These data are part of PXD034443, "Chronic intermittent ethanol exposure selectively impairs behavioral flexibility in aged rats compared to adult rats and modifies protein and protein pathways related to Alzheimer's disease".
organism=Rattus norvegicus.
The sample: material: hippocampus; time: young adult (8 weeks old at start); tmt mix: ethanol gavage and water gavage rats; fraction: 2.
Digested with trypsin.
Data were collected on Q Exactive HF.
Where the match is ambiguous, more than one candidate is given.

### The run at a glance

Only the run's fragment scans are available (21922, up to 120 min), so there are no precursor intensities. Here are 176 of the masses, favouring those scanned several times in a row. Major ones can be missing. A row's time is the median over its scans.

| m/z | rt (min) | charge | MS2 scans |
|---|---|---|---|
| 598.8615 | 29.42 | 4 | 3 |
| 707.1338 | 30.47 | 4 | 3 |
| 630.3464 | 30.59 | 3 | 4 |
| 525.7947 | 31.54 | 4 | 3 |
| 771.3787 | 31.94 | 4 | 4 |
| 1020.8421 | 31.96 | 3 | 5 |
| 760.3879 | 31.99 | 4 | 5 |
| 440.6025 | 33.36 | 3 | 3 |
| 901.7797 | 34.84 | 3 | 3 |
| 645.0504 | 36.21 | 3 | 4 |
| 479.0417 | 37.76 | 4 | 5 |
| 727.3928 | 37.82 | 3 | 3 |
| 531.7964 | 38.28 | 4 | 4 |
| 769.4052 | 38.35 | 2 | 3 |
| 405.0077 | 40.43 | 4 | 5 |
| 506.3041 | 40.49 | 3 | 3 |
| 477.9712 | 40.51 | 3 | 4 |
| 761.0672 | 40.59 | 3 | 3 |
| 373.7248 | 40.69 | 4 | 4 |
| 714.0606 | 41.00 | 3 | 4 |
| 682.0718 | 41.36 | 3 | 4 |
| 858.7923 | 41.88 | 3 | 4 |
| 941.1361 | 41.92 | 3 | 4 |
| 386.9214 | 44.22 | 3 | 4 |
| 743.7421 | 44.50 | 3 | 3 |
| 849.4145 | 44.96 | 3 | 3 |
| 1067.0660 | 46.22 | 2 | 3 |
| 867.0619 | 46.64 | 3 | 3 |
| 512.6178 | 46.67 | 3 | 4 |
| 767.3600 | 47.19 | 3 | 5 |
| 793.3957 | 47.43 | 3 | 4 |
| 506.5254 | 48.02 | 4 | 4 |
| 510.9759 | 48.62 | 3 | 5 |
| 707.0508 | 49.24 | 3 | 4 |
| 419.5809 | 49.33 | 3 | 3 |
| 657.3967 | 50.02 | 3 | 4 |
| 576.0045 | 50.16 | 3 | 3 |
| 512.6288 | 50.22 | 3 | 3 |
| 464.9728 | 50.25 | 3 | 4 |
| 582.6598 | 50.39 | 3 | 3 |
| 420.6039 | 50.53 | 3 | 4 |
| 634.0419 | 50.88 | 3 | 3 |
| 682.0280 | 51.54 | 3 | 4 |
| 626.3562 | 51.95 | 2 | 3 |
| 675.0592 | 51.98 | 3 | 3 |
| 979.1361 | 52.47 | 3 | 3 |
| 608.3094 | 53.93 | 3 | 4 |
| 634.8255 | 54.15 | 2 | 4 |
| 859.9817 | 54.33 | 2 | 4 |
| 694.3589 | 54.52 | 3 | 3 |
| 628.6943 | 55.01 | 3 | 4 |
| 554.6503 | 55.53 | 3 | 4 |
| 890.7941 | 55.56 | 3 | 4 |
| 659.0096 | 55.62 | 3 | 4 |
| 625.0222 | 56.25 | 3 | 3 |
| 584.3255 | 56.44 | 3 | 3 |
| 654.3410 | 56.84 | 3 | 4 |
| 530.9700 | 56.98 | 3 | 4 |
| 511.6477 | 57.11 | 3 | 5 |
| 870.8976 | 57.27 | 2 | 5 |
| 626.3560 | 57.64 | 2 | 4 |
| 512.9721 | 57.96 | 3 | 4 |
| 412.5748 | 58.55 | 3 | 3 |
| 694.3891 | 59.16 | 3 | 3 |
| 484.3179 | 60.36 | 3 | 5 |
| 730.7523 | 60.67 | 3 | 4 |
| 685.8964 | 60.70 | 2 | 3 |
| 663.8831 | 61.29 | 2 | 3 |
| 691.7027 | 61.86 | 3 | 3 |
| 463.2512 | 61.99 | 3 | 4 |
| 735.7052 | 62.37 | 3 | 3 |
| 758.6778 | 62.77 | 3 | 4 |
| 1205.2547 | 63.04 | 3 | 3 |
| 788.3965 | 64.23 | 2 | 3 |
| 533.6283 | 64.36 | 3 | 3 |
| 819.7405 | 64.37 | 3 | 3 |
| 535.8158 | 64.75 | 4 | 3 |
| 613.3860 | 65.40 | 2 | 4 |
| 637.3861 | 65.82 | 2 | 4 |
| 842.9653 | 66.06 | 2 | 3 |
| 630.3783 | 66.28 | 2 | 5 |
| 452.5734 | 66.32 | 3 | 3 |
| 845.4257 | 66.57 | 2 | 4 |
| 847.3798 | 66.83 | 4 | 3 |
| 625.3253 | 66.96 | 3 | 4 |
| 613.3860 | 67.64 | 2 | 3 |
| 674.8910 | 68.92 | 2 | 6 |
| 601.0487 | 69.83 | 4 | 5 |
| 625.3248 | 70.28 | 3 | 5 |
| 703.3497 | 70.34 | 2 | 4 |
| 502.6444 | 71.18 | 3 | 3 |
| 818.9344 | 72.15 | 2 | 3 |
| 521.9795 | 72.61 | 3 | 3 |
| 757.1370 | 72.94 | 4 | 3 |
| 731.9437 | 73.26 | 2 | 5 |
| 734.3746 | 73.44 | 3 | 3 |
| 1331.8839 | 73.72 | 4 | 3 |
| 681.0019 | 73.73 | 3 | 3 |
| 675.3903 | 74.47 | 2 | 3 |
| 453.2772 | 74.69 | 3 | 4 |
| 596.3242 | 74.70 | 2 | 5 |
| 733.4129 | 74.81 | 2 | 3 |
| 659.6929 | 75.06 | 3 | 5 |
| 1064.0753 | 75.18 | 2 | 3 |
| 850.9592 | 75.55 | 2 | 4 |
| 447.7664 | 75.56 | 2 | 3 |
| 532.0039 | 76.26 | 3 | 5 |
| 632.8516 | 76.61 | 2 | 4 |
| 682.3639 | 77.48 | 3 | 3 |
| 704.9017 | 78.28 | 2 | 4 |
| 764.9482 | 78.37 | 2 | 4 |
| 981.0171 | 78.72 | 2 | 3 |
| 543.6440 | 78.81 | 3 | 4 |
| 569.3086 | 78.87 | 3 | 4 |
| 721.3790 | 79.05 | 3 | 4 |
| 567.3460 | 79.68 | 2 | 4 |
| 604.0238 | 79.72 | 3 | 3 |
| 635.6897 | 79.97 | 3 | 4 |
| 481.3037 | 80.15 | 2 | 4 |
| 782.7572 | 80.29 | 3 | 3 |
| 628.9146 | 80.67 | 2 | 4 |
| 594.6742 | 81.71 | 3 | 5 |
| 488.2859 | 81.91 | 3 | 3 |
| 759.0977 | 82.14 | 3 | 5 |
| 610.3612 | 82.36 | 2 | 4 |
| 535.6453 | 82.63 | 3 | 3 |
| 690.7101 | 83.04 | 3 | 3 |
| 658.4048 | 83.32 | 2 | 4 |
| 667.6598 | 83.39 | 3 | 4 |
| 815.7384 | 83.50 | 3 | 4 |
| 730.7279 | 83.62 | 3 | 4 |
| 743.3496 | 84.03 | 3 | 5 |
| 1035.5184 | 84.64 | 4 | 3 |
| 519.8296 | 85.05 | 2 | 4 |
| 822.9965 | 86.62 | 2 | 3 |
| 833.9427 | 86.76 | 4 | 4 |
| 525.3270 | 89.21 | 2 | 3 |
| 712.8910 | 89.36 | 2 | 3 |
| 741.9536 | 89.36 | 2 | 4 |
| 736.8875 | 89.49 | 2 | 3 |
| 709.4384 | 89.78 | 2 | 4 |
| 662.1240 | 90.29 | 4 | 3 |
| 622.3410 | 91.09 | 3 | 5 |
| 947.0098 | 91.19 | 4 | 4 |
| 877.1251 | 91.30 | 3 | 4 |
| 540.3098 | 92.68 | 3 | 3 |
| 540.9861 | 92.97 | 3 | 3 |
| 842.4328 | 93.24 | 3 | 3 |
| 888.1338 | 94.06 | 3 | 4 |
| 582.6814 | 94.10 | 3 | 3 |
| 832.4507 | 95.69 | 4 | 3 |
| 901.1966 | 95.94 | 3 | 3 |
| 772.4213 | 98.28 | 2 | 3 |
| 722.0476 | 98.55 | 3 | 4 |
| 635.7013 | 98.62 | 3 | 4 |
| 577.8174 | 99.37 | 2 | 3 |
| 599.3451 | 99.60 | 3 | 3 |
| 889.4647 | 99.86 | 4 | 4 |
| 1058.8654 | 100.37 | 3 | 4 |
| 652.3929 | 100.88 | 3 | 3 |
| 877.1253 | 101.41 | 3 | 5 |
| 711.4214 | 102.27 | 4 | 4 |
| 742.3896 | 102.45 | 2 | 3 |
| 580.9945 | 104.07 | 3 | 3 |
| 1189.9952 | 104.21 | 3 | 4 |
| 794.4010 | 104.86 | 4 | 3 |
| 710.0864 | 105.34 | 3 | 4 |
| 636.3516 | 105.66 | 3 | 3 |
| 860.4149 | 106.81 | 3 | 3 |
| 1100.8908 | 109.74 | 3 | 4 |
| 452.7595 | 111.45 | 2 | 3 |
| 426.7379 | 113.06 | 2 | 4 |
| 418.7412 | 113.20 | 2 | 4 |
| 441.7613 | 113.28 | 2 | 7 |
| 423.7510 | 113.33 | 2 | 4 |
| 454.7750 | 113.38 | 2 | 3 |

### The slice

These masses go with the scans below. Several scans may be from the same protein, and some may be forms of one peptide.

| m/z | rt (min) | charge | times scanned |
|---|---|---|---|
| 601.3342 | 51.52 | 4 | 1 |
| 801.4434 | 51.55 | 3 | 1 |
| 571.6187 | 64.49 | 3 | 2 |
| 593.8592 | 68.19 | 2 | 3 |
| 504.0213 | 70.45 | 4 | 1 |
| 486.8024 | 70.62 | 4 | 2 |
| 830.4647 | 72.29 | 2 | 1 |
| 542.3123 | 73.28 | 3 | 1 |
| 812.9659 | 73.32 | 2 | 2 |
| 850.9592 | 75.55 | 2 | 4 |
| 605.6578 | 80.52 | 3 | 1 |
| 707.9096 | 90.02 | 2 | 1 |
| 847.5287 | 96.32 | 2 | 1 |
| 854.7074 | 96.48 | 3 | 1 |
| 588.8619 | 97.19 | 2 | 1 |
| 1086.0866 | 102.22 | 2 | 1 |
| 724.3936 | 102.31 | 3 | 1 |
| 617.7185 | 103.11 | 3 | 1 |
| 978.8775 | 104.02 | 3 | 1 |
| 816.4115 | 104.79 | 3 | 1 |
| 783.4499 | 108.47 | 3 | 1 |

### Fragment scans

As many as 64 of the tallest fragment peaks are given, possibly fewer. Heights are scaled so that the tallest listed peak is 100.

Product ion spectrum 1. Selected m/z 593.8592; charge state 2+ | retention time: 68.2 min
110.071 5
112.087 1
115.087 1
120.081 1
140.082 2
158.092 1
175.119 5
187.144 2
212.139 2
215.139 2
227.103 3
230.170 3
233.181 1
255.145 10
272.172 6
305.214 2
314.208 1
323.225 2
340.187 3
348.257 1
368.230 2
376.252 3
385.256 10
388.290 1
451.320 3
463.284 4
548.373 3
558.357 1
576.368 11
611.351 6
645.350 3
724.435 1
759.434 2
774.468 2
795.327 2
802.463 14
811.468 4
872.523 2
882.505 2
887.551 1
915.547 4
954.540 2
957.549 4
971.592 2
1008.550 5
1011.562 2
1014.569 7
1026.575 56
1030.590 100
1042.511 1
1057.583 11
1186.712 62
Interpreted peaks: 112.087: Imm-R-NH3, 158.092: y1-NH3, 175.119: y1, 255.145: y2-NH3, 272.172: y2, 305.214: intact tag, 340.187: LPE internal, 348.257: a1, 368.230: y3-NH3, 376.252: b1, 385.256: y3, 463.284: b2, 548.373: a3, 558.357: b3-H2O, 576.368: b3, 611.351: y5, 724.435: y6, 774.468: a5, 802.463: b5, 811.468: y7, 887.551: a6, 915.547: b6, 1186.712: parent
Match: [+304.2071]-ASLPELPR
How sure: almost certain

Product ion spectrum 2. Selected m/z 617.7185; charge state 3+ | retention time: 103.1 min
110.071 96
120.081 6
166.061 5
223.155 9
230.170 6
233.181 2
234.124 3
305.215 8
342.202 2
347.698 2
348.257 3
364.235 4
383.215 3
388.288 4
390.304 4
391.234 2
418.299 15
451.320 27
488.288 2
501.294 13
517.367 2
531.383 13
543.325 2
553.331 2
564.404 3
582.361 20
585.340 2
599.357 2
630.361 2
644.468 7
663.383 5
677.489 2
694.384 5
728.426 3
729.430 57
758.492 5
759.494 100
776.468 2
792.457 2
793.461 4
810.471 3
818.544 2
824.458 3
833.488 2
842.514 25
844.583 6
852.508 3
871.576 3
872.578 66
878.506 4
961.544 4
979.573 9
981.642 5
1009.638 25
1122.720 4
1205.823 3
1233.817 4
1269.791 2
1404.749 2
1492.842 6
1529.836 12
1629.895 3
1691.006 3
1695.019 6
Interpreted peaks: 110.071: Imm-H, 120.081: Imm-F, 305.215: intact tag, 342.202: LLD internal, 364.235: IHI internal, 390.304: a1, 418.299: b1, 451.320: y1, 531.383: b2, 582.361: y2, 644.468: b3, 729.430: y3, 759.494: b4, 842.514: y4, 844.583: a5, 872.578: b5, 979.573: y5, 981.642: a6, 1009.638: b6, 1122.720: b7, 1269.791: b8
Match: [+304.2071]-ILLDIHIFMK[+304.2071]
How sure: almost certain

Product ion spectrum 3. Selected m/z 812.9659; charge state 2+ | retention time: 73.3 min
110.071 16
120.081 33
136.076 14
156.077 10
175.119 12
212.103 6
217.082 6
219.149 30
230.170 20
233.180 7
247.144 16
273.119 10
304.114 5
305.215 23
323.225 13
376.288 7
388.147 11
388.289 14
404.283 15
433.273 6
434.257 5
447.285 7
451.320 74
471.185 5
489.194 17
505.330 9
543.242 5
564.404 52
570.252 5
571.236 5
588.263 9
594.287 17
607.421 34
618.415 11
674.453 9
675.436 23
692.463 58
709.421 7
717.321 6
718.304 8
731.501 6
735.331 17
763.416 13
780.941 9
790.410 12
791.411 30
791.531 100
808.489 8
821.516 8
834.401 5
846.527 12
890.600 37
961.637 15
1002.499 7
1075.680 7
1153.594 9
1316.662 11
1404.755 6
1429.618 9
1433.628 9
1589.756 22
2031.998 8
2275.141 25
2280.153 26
Interpreted peaks: 120.081: Imm-F, 217.082: TD internal, 219.149: a2, 247.144: b2, 273.119: SNA internal, 304.114: TDS internal, 305.215: intact tag, 388.147: DSNA internal, 451.320: y1, 564.404: y2, 674.453: y3-H2O, 675.436: y3-NH3, 692.463: y3, 717.321: b7-H2O, 718.304: b7-NH3, 735.331: b7, 791.531: y4, 834.401: b8, 890.600: y5, 961.637: y6, 1075.680: y7
Match: FVTDSNAVVQLK[+304.2071]
How sure: almost certain

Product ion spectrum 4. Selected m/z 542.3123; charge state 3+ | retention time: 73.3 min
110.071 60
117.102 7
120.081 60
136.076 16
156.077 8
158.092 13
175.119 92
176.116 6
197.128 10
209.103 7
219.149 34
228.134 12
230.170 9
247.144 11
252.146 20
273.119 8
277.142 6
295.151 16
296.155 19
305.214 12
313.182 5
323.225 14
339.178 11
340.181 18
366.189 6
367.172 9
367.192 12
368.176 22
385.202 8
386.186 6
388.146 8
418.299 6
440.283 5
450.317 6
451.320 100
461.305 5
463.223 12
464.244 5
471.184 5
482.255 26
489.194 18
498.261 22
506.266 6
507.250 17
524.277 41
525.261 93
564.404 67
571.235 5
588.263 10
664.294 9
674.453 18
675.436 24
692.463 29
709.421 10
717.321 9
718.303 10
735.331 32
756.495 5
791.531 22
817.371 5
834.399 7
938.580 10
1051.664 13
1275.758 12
The same neutral mass as scan 3, at another charge and at about the same time. Recurring here: scan 3's b2, b7, b8, y1, y2, y3 and y4.
Interpreted peaks: 120.081: Imm-F, 219.149: a2, 247.144: b2, 273.119: SNA internal, 305.214: intact tag, 388.146: DSNA internal, 451.320: y1, 463.223: b4, 564.404: y2, 664.294: b6, 674.453: y3-H2O, 675.436: y3-NH3, 692.463: y3, 717.321: b7-H2O, 718.303: b7-NH3, 735.331: b7, 791.531: y4, 817.371: b8-NH3, 834.399: b8
Match: FVTDSNAVVQLK[+304.2071]
How sure: almost certain

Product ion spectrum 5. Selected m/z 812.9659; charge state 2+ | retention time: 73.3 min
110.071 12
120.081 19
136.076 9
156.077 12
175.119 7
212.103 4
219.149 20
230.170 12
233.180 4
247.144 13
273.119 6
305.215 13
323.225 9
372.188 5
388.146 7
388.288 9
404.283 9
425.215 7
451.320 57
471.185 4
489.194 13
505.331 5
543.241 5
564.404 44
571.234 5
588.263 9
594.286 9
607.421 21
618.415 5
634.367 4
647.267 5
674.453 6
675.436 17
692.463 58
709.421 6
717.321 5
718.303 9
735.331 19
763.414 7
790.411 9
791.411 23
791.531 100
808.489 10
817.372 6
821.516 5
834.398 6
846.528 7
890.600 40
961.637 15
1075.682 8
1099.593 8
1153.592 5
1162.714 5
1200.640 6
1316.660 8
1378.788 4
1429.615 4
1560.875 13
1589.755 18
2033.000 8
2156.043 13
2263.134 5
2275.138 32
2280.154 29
Same precursor as scan 3 and at about the same time. Shared peaks include scan 3's b8, y1, y2, y3, y4, y5, y6 and y7.
Interpreted peaks: 120.081: Imm-F, 219.149: a2, 247.144: b2, 273.119: SNA internal, 305.215: intact tag, 372.188: SNAV internal, 388.146: DSNA internal, 451.320: y1, 564.404: y2, 647.267: b6-NH3, 674.453: y3-H2O, 675.436: y3-NH3, 692.463: y3, 717.321: b7-H2O, 718.303: b7-NH3, 735.331: b7, 791.531: y4, 817.372: b8-NH3, 834.398: b8, 890.600: y5, 961.637: y6, 1075.682: y7, 1162.714: y8, 1378.788: y10
Match: FVTDSNAVVQLK[+304.2071]
How sure: almost certain

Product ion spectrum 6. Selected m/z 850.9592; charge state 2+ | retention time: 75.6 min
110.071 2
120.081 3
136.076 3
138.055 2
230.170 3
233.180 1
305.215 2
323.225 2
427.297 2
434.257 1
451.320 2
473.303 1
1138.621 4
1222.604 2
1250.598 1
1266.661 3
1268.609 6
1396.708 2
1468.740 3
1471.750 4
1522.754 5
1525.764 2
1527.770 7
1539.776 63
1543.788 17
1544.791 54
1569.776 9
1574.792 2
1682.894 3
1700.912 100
Interpreted peaks: -
Match: unidentified

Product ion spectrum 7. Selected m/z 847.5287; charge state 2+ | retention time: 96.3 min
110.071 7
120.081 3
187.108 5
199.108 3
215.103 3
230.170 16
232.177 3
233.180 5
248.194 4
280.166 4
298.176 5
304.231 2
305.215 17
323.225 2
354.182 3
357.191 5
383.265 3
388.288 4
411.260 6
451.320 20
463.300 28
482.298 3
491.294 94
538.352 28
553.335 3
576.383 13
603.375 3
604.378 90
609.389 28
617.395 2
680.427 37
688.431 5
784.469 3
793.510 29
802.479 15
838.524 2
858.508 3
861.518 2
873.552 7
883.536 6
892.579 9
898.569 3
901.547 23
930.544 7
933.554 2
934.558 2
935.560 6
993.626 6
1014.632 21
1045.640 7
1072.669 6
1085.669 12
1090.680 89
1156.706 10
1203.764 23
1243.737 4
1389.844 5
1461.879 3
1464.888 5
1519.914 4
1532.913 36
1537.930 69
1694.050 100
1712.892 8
Interpreted peaks: 199.108: PT internal, 280.166: PTV-H2O internal, 298.176: PTV internal, 305.215: intact tag, 411.260: LPTV internal, 451.320: y1, 463.300: a1, 482.298: PTVIA internal, 491.294: b1, 538.352: y2, 553.335: PTVIAA internal, 576.383: a2, 604.378: b2, 609.389: y3, 680.427: y4, 784.469: b4-H2O, 793.510: y5, 802.479: b4, 838.524: parent-H2O 2+, 873.552: a5, 883.536: b5-H2O, 892.579: y6, 901.547: b5, 993.626: y7, 1014.632: b6, 1072.669: y8-H2O, 1085.669: b7, 1090.680: y8, 1156.706: b8, 1203.764: y9, 1243.737: b9, 1694.050: parent
Match: [+304.2071]-WLPTVIAASK[+304.2071]
How sure: almost certain

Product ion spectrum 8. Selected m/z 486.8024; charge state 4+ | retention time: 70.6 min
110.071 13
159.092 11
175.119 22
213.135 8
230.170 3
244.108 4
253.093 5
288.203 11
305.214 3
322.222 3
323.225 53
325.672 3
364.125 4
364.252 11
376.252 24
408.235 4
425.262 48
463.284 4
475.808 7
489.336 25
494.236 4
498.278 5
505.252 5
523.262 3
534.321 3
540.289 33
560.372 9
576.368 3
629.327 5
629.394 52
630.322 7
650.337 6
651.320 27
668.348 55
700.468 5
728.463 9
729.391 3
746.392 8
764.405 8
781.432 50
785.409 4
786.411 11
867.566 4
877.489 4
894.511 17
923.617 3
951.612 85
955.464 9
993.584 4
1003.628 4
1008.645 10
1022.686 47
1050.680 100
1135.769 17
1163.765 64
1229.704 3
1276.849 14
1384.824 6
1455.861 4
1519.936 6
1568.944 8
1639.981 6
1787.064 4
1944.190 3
Interpreted peaks: 110.071: Imm-H, 175.119: y1, 305.214: intact tag, 325.672: y6-H2O 2+, 376.252: b1, 489.336: b2, 650.337: y6-H2O, 651.320: y6-NH3, 668.348: y6, 764.405: y7-NH3, 781.432: y7, 877.489: y8-NH3, 894.511: y8, 1022.686: a4, 1050.680: b4, 1135.769: a5, 1163.765: b5, 1276.849: b6, 1455.861: y10, 1568.944: y11, 1944.190: parent
Match: [+304.2071]-ALK[+304.2071]EIIAHIGDR
How sure: more likely than not

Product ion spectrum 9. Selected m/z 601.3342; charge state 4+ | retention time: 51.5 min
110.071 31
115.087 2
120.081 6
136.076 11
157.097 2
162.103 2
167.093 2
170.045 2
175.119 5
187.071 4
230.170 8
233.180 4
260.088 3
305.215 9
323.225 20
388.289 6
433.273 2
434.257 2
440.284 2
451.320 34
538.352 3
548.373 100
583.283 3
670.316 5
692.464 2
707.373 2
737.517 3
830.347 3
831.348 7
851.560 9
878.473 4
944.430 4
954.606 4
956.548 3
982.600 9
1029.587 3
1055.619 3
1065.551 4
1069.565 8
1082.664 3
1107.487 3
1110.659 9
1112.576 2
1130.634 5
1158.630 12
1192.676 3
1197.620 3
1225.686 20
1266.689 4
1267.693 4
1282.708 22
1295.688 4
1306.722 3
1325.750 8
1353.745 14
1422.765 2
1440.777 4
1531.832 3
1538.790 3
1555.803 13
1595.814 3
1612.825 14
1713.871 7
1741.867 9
Interpreted peaks: 187.071: GE internal, 260.088: SDG internal, 305.215: intact tag, 451.320: y1, 548.373: y2, 737.517: b1, 851.560: b2, 954.606: a3, 982.600: b3, 1082.664: a4, 1110.659: b4, 1225.686: b5, 1282.708: b6, 1325.750: a7, 1353.745: b7, 1422.765: b8-H2O, 1440.777: b8, 1538.790: b9-NH3, 1555.803: b9, 1612.825: b10, 1713.871: a11, 1741.867: b11
Match: [+304.2071]-K[+304.2071]NMQDGASDGEIPK[+304.2071]
How sure: almost certain

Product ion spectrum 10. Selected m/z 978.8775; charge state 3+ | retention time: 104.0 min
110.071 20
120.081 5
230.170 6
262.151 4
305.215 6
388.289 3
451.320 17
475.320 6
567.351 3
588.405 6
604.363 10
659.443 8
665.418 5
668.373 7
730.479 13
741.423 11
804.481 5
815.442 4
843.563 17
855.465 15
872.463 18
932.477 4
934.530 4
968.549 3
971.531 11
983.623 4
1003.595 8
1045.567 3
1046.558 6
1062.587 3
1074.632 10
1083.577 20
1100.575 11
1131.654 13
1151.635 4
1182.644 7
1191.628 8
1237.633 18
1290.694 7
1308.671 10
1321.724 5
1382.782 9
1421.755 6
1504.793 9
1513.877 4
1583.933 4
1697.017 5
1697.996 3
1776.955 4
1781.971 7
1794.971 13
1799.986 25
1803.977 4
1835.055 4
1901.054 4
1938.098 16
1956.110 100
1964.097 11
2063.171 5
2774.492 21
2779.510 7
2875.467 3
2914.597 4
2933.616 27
Interpreted peaks: 110.071: Imm-H, 120.081: Imm-F, 305.215: intact tag, 451.320: y1, 475.320: b2, 567.351: PTALLA internal, 588.405: b3, 659.443: b4, 668.373: y3, 730.479: b5, 815.442: y4, 843.563: b6, 872.463: y5, 971.531: y6, 1003.595: b7, 1074.632: b8, 1100.575: y7, 1131.654: b9, 1237.633: y8, 1308.671: y9, 1382.782: b12-H2O, 1421.755: y10, 1513.877: b13, 1697.996: b15, 1803.977: y14, 1835.055: b16, 1964.097: b17, 2063.171: b18
Match: [+304.2071]-GLIAAIC[+57.0215]AGPTALLAHEVGFGC[+57.0215]K[+304.2071]
How sure: almost certain

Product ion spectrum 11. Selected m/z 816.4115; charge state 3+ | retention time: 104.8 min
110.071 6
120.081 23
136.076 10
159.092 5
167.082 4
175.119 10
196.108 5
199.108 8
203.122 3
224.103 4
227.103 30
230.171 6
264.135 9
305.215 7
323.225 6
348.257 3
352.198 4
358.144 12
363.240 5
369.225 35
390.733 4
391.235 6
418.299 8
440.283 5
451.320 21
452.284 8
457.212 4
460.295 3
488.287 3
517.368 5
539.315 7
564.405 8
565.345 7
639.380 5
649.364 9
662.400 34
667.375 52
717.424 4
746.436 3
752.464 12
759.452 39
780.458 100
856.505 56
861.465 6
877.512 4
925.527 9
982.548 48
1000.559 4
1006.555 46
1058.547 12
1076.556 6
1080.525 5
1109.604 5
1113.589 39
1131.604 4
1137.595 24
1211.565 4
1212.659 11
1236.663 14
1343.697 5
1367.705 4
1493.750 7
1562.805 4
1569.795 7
Interpreted peaks: 120.081: Imm-F, 175.119: y1, 199.108: PE-CO internal, 227.103: PE internal, 305.215: intact tag, 352.198: y3-NH3, 358.144: PEM internal, 369.225: y3, 391.235: PPPV internal, 452.284: b1, 457.212: PEMV internal, 488.287: PPPPV internal, 539.315: b2, 565.345: y5, 639.380: a3, 649.364: b3-H2O, 662.400: y6, 667.375: b3, 752.464: a4, 759.452: y7, 780.458: b4, 856.505: y8, 877.512: b5, 925.527: y9-H3PO4, 982.548: y10-H3PO4, 1006.555: b6, 1080.525: y10, 1109.604: a7, 1113.589: y11-H3PO4, 1137.595: b7, 1211.565: y11, 1212.659: y12-H3PO4, 1236.663: b8, 1343.697: y13-H3PO4, 1367.705: b9, 1493.750: b11-H3PO4, 1569.795: y15-H3PO4
Match: [+304.2071]-FSQLPEMVMGS[+79.9663]PPPPVPPR
How sure: almost certain

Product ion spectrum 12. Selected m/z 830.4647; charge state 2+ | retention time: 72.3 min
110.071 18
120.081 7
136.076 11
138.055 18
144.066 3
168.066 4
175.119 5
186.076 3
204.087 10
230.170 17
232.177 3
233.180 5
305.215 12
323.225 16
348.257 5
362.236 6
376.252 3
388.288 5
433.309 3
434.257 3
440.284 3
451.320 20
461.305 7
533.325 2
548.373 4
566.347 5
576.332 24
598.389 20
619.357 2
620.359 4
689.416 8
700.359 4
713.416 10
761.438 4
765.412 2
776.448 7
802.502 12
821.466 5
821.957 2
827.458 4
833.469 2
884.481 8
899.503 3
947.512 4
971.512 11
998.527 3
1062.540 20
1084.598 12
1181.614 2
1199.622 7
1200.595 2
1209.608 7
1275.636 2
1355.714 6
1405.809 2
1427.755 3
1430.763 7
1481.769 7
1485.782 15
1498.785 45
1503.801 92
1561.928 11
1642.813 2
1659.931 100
Interpreted peaks: 120.081: Imm-F, 305.215: intact tag, 362.236: b1, 433.309: a2, 451.320: y1, 461.305: b2, 576.332: b3, 598.389: y2, 689.416: b4, 713.416: y3, 776.448: b5, 821.466: parent-H2O 2+, 821.957: parent-NH3 2+, 827.458: y4, 833.469: b6, 884.481: y5, 947.512: b7, 971.512: y6, 1062.540: b8, 1084.598: y7, 1181.614: y8-H2O, 1199.622: y8, 1209.608: b9, 1659.931: parent
Match: [+304.2071]-GVDLSGNDFK[+304.2071]
How sure: almost certain

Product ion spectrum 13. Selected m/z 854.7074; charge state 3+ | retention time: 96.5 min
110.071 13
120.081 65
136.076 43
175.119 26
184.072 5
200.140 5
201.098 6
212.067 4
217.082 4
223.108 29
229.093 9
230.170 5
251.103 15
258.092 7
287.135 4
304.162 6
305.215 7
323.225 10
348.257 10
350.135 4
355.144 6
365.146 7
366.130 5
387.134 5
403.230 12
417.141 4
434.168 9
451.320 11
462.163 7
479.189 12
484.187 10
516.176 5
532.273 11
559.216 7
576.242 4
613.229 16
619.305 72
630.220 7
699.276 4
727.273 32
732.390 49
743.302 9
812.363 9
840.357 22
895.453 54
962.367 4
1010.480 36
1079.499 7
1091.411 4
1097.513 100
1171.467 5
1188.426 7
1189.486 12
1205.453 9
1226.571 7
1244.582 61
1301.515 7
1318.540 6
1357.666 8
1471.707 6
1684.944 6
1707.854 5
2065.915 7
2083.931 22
Interpreted peaks: 120.081: Imm-F, 136.076: Imm-Y, 175.119: y1, 201.098: NN-CO internal, 217.082: SE internal, 223.108: a2, 229.093: NN internal, 251.103: b2, 258.092: PC[+57.0215] internal, 287.135: y2-NH3, 304.162: y2, 350.135: FSD internal, 355.144: PPC[+57.0215] internal, 365.146: b3, 366.130: SDY internal, 387.134: PC[+57.0215]E internal, 403.230: y3, 462.163: b4-NH3, 479.189: b4, 484.187: PPC[+57.0215]E internal, 516.176: PC[+57.0215]EE internal, 532.273: y4, 559.216: b5-NH3, 576.242: b5, 613.229: PPC[+57.0215]EE internal, 619.305: y5, 630.220: PC[+57.0215]EEN internal, 727.273: PPC[+57.0215]EEN internal, 732.390: y6, 743.302: PC[+57.0215]EENL internal, 895.453: y7, 962.367: b8, 1010.480: y8, 1079.499: y9-H2O, 1091.411: b9, 1097.513: y9, 1188.426: b10-NH3, 1205.453: b10, 1226.571: y10-H2O, 1244.582: y10, 1301.515: b11-NH3, 1318.540: b11, 1357.666: y11, 1471.707: y12, 2065.915: y17-H2O, 2083.931: y17
Match: SYNNPPC[+57.0215]EENLFSDYISEVER
How sure: almost certain

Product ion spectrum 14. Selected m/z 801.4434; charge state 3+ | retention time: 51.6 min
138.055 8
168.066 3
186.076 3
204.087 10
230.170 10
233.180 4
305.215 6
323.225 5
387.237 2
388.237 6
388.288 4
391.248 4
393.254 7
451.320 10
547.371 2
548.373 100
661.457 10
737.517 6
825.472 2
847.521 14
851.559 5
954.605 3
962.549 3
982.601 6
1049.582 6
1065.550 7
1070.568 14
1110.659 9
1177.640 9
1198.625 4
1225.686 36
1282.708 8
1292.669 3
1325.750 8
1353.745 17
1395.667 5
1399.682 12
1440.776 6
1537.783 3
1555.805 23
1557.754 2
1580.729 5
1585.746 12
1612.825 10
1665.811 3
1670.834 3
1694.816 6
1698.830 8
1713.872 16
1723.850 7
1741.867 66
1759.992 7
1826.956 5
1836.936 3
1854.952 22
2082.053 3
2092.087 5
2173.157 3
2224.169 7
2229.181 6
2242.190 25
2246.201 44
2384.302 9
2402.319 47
The same neutral mass as scan 9, at another charge and at about the same time. Recurring here: scan 9's b6, b7, b8, b9, b10, b11, y1 and y2.
Interpreted peaks: 305.215: intact tag, 387.237: y4-NH3 2+, 451.320: y1, 548.373: y2, 661.457: y3, 737.517: b1, 847.521: y5, 851.559: b2, 954.605: a3, 962.549: y6, 982.601: b3, 1049.582: y7, 1110.659: b4, 1177.640: y9, 1225.686: b5, 1282.708: b6, 1292.669: y10, 1325.750: a7, 1353.745: b7, 1440.776: b8, 1537.783: b9-H2O, 1555.805: b9, 1612.825: b10, 1665.811: y13, 1713.872: a11, 1723.850: b11-H2O, 1741.867: b11, 1826.956: a12, 1836.936: b12-H2O, 1854.952: b12, 2402.319: parent
Match: [+304.2071]-K[+304.2071]NMQDGASDGEIPK[+304.2071]
How sure: almost certain

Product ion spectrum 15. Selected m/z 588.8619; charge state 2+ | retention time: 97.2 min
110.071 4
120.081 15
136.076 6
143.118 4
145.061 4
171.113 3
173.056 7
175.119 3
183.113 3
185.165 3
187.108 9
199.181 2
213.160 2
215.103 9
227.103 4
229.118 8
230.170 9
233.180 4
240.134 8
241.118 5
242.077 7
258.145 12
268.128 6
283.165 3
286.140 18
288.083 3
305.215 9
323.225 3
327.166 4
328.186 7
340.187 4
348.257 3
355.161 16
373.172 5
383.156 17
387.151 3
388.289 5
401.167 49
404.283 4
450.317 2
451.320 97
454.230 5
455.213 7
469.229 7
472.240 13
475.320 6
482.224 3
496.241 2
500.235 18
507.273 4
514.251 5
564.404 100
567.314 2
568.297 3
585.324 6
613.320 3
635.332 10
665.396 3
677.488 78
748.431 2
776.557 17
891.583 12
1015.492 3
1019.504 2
Interpreted peaks: -
Match: unidentified

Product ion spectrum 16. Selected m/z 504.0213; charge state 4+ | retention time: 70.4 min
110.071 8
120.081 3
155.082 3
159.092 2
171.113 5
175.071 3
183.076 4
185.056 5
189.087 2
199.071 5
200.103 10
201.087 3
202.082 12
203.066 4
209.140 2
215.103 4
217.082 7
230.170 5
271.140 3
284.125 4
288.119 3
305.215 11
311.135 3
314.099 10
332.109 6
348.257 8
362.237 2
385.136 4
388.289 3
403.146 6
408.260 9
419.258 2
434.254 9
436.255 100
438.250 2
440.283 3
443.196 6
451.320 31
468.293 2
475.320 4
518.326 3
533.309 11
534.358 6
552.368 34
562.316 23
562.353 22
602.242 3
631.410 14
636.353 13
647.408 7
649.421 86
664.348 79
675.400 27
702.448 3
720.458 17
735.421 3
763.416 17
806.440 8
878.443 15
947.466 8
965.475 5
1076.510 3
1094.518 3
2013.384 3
Interpreted peaks: 175.071: DS-CO internal, 183.076: EA-H2O internal, 185.056: DS-H2O internal, 189.087: SE-CO internal, 199.071: SE-H2O internal, 200.103: AQ internal, 201.087: EA internal, 203.066: DS internal, 215.103: VD internal, 217.082: SE internal, 271.140: AQA internal, 288.119: SEA internal, 305.215: intact tag, 314.099: DSE-H2O internal, 332.109: DSE internal, 403.146: DSEA internal, 408.260: a1, 436.255: b1, 443.196: PMVD internal, 451.320: y1, 533.309: b2, 534.358: y2-H2O, 552.368: y2, 631.410: y3-H2O, 636.353: a3, 649.421: y3, 664.348: b3, 702.448: y4-H2O, 720.458: y4, 735.421: a4, 763.416: b4, 878.443: b5, 947.466: b6-H2O, 965.475: b6, 1076.510: b7-H2O, 1094.518: b7
Match: [+304.2071]-MPMVDSEAQAPTK[+304.2071]
How sure: almost certain

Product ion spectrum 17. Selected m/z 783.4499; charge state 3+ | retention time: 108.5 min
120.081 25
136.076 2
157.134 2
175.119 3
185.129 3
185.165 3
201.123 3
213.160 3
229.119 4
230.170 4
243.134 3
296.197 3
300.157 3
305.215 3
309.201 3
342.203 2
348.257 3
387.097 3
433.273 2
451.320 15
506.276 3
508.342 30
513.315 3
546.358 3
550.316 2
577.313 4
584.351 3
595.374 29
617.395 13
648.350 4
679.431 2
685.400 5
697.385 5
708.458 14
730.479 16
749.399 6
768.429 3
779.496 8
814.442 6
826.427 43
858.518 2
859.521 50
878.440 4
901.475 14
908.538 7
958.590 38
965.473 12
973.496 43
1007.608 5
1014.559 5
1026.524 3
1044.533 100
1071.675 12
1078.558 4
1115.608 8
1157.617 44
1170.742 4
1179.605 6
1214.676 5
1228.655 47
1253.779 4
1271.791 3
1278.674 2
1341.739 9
Interpreted peaks: 120.081: Imm-F, 157.134: AL-CO internal, 185.129: AL internal, 185.165: IV-CO internal, 201.123: LS internal, 213.160: IV internal, 229.119: VE internal, 300.157: VEA internal, 305.215: intact tag, 342.203: IVE internal, 451.320: y1, 508.342: y2, 550.316: b3, 595.374: y3, 697.385: b4, 708.458: y4, 779.496: y5, 826.427: b5, 908.538: y6, 973.496: b6, 1007.608: y7, 1026.524: b7-H2O, 1044.533: b7, 1157.617: b8, 1228.655: b9, 1341.739: b10
Match: [+304.2071]-GTSFEFALAIVEALSGK[+304.2071]
How sure: almost certain

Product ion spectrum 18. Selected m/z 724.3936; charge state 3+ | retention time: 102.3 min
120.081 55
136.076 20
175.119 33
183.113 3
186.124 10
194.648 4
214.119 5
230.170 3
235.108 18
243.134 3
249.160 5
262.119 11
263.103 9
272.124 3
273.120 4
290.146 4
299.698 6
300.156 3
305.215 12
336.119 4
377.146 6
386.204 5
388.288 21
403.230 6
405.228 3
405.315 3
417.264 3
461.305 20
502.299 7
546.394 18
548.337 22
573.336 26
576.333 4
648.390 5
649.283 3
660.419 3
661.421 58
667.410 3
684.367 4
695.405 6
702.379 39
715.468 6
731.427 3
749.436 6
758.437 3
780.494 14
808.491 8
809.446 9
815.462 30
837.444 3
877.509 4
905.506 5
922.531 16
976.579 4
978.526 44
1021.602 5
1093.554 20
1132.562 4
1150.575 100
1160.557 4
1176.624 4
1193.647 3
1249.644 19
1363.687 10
Interpreted peaks: 120.081: Imm-F, 136.076: Imm-Y, 175.119: y1, 186.124: NV-CO internal, 214.119: NV internal, 235.108: DF-CO internal, 243.134: IE internal, 262.119: FN internal, 263.103: DF internal, 272.124: VGD internal, 273.120: y2-NH3, 290.146: y2, 300.156: EAV internal, 305.215: intact tag, 336.119: GDY internal, 377.146: DFN internal, 386.204: y3-NH3, 403.230: y3, 502.299: y4, 546.394: b2, 548.337: K[+304.2071]D internal, 573.336: y5, 661.421: b3, 684.367: y6-H2O, 695.405: K[+304.2071]DF internal, 702.379: y6, 780.494: a4, 808.491: b4, 809.446: K[+304.2071]DFN internal, 815.462: y7, 905.506: b5-NH3, 922.531: b5, 978.526: y8, 1021.602: b6, 1093.554: y9, 1132.562: y10-H2O, 1150.575: y10, 1176.624: b8-NH3, 1193.647: b8, 1249.644: y11, 1363.687: y12
Match: LK[+304.2071]DFNVGDYIEAVLDR
How sure: almost certain

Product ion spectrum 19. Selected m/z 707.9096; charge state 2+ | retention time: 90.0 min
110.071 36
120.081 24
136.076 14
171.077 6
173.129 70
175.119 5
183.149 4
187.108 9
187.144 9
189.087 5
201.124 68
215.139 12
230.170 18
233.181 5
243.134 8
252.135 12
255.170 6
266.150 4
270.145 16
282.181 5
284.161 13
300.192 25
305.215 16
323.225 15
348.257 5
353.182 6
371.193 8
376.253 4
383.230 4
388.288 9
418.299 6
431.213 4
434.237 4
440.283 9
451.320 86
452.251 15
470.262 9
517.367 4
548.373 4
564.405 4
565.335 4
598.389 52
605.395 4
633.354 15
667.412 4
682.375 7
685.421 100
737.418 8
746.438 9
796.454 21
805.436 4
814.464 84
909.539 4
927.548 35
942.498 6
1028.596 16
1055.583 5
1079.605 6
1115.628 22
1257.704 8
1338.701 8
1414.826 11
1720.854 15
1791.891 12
Interpreted peaks: 120.081: Imm-F, 171.077: ST-H2O internal, 173.129: a2, 187.108: VS internal, 187.144: TL-CO internal, 189.087: ST internal, 201.124: b2, 215.139: TL internal, 243.134: LE internal, 282.181: b3-H2O, 300.192: b3, 305.215: intact tag, 431.213: STLE internal, 451.320: y1, 470.262: b5-H2O, 598.389: y2, 667.412: y3-H2O, 685.421: y3, 796.454: y4-H2O, 814.464: y4, 909.539: y5-H2O, 927.548: y5, 1028.596: y6, 1115.628: y7
Match: SIVSTLESFK[+304.2071]
How sure: almost certain

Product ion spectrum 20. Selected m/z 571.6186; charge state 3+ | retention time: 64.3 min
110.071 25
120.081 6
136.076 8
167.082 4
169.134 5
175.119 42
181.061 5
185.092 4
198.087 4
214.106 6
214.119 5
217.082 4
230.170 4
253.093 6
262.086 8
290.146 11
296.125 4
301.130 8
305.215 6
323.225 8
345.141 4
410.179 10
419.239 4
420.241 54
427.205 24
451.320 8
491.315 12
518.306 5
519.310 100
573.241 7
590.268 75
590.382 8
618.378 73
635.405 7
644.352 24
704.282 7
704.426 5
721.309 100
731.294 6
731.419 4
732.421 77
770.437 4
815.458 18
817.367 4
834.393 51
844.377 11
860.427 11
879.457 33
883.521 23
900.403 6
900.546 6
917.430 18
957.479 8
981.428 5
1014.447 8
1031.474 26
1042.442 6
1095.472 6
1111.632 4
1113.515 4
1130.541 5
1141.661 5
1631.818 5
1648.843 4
Interpreted peaks: 110.071: Imm-H, 136.076: Imm-Y, 175.119: y1, 214.106: y3 2+, 214.119: VN internal, 253.093: HD internal, 262.086: NM[+15.9949] internal, 290.146: y2, 301.130: YH internal, 305.215: intact tag, 410.179: y3-NH3, 420.241: b1, 427.205: y3, 491.315: a2, 519.310: b2, 573.241: y4-NH3, 590.268: y4, 590.382: a3, 618.378: b3, 704.282: y5-NH3, 704.426: a4, 721.309: y5, 732.421: b4, 815.458: b5-CH4SO, 817.367: y6-NH3, 834.393: y6, 879.457: b5, 917.430: y7-CH4SO, 981.428: y7, 1031.474: y8-CH4SO, 1095.472: y8, 1130.541: y9-CH4SO
Match: [+304.2071]-DVVNM[+15.9949]LMYHDR
How sure: almost certain

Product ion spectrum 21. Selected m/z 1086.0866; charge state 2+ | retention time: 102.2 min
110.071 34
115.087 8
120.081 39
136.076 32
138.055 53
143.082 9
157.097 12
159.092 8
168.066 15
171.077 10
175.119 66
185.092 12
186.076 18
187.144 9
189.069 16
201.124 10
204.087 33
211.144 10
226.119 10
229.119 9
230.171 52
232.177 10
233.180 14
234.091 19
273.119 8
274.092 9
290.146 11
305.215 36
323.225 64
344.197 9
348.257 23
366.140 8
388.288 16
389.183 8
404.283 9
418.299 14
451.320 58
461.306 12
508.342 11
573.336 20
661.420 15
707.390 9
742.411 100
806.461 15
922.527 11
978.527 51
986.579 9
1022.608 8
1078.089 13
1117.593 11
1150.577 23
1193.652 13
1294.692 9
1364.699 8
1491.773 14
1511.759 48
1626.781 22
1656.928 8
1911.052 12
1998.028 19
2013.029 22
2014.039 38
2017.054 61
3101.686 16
The same neutral mass as scan 18, in a different charge state and at about the same time. Shared peaks include that scan's b3, b5, b8, y1, y2, y5, y8 and y10.
Interpreted peaks: 120.081: Imm-F, 136.076: Imm-Y, 175.119: y1, 273.119: y2-NH3, 290.146: y2, 305.215: intact tag, 573.336: y5, 661.420: b3, 922.527: b5, 978.527: y8, 1150.577: y10, 1193.652: b8
Match: LK[+304.2071]DFNVGDYIEAVLDR
How sure: highly likely

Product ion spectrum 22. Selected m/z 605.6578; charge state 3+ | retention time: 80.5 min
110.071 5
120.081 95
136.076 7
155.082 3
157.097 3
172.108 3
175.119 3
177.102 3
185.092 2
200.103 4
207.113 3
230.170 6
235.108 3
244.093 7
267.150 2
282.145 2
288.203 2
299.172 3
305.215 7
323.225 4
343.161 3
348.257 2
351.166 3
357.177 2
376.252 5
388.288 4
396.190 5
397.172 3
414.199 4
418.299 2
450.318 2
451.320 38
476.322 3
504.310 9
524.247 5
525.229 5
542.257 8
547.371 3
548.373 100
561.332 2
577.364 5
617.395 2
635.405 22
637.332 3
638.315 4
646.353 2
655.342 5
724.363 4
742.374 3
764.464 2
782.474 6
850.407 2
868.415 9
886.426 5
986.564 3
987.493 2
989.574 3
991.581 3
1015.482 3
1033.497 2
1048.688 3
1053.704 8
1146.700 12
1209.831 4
Interpreted peaks: 120.081: Imm-F, 157.097: SP-CO internal, 172.108: a2, 185.092: SP internal, 200.103: b2, 207.113: FS-CO internal, 235.108: FS internal, 244.093: DQ internal, 282.145: b3-NH3, 299.172: b3, 305.215: intact tag, 343.161: VDQ internal, 357.177: DQI internal, 396.190: b4-H2O, 397.172: b4-NH3, 414.199: b4, 451.320: y1, 524.247: b5-H2O, 525.229: b5-NH3, 542.257: b5, 548.373: y2, 617.395: y3-H2O, 635.405: y3, 637.332: b6-H2O, 638.315: b6-NH3, 655.342: b6, 724.363: b7-H2O, 742.374: b7, 764.464: y4-H2O, 782.474: y4, 868.415: b9-H2O, 886.426: b9, 986.564: y6, 1015.482: b10-H2O, 1033.497: b10
Match: QAVDQISSGFFSPK[+304.2071]
How sure: almost certain

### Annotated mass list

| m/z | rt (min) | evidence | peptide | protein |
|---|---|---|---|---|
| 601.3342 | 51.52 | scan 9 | [+304.2071]-K[+304.2071]NMQDGASDGEIPK[+304.2071] | Katnal1 |
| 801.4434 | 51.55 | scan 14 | [+304.2071]-K[+304.2071]NMQDGASDGEIPK[+304.2071] | Katnal1 |
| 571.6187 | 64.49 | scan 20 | [+304.2071]-DVVNM[+15.9949]LMYHDR | Pygb |
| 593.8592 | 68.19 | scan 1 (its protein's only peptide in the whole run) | [+304.2071]-ASLPELPR | Wipf2 (rests on one peptide) |
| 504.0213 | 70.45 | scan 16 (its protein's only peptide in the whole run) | [+304.2071]-MPMVDSEAQAPTK[+304.2071] | Chrm1 (rests on one peptide) |
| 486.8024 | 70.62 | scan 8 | [+304.2071]-ALK[+304.2071]EIIAHIGDR (uncertain) | - |
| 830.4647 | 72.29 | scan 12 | [+304.2071]-GVDLSGNDFK[+304.2071] | Flii |
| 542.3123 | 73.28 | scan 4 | FVTDSNAVVQLK[+304.2071] | Ckap5 |
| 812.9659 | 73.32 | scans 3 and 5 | FVTDSNAVVQLK[+304.2071] | Ckap5 |
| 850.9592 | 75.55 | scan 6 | unknown | - |
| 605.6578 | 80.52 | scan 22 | QAVDQISSGFFSPK[+304.2071] | Pygb |
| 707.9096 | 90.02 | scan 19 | SIVSTLESFK[+304.2071] | Katnal1 |
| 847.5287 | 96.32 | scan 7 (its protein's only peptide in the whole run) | [+304.2071]-WLPTVIAASK[+304.2071] | Atg7 (rests on one peptide) |
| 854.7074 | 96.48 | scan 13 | SYNNPPC[+57.0215]EENLFSDYISEVER | Grin2b |
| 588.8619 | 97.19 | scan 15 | unknown | - |
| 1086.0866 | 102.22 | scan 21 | LK[+304.2071]DFNVGDYIEAVLDR | Pygb |
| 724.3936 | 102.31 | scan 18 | LK[+304.2071]DFNVGDYIEAVLDR | Pygb |
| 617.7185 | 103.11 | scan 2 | [+304.2071]-ILLDIHIFMK[+304.2071] | Ckap5 |
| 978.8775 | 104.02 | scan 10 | [+304.2071]-GLIAAIC[+57.0215]AGPTALLAHEVGFGC[+57.0215]K[+304.2071] | Park7 |
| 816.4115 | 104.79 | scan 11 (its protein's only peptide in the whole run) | [+304.2071]-FSQLPEMVMGS[+79.9663]PPPPVPPR | RIKEN cDNA D430041D05 gene like (A0A8I6GJS5) (rests on one peptide) |
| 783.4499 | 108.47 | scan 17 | [+304.2071]-GTSFEFALAIVEALSGK[+304.2071] | Park7 |

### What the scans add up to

- Scans 2, 3, 4 and 5: 2 peptides of Cytoskeleton-associated protein 5 (Ckap5, A0A8I6ALB1). These scans cover residues 56-67 and 1740-1749 of its 2040 residues.
- Scans 9, 14 and 19: 2 peptides of Katanin p60 ATPase-containing subunit A-like 1 (Katnal1, Q5XIK7). These scans cover residues 68-77 and 165-178 of its 488 residues.
- Scans 10 and 17: 2 peptides of Parkinson disease protein 7 homolog (Park7, O88767). These scans cover residues 100-122 and 159-175 of its 189 residues.
- Scans 18, 20, 21 and 22: 3 peptides of Glycogen phosphorylase, brain form (Pygb, P53534). These scans cover residues 255-270, 741-754 and 761-771 of its 838 residues.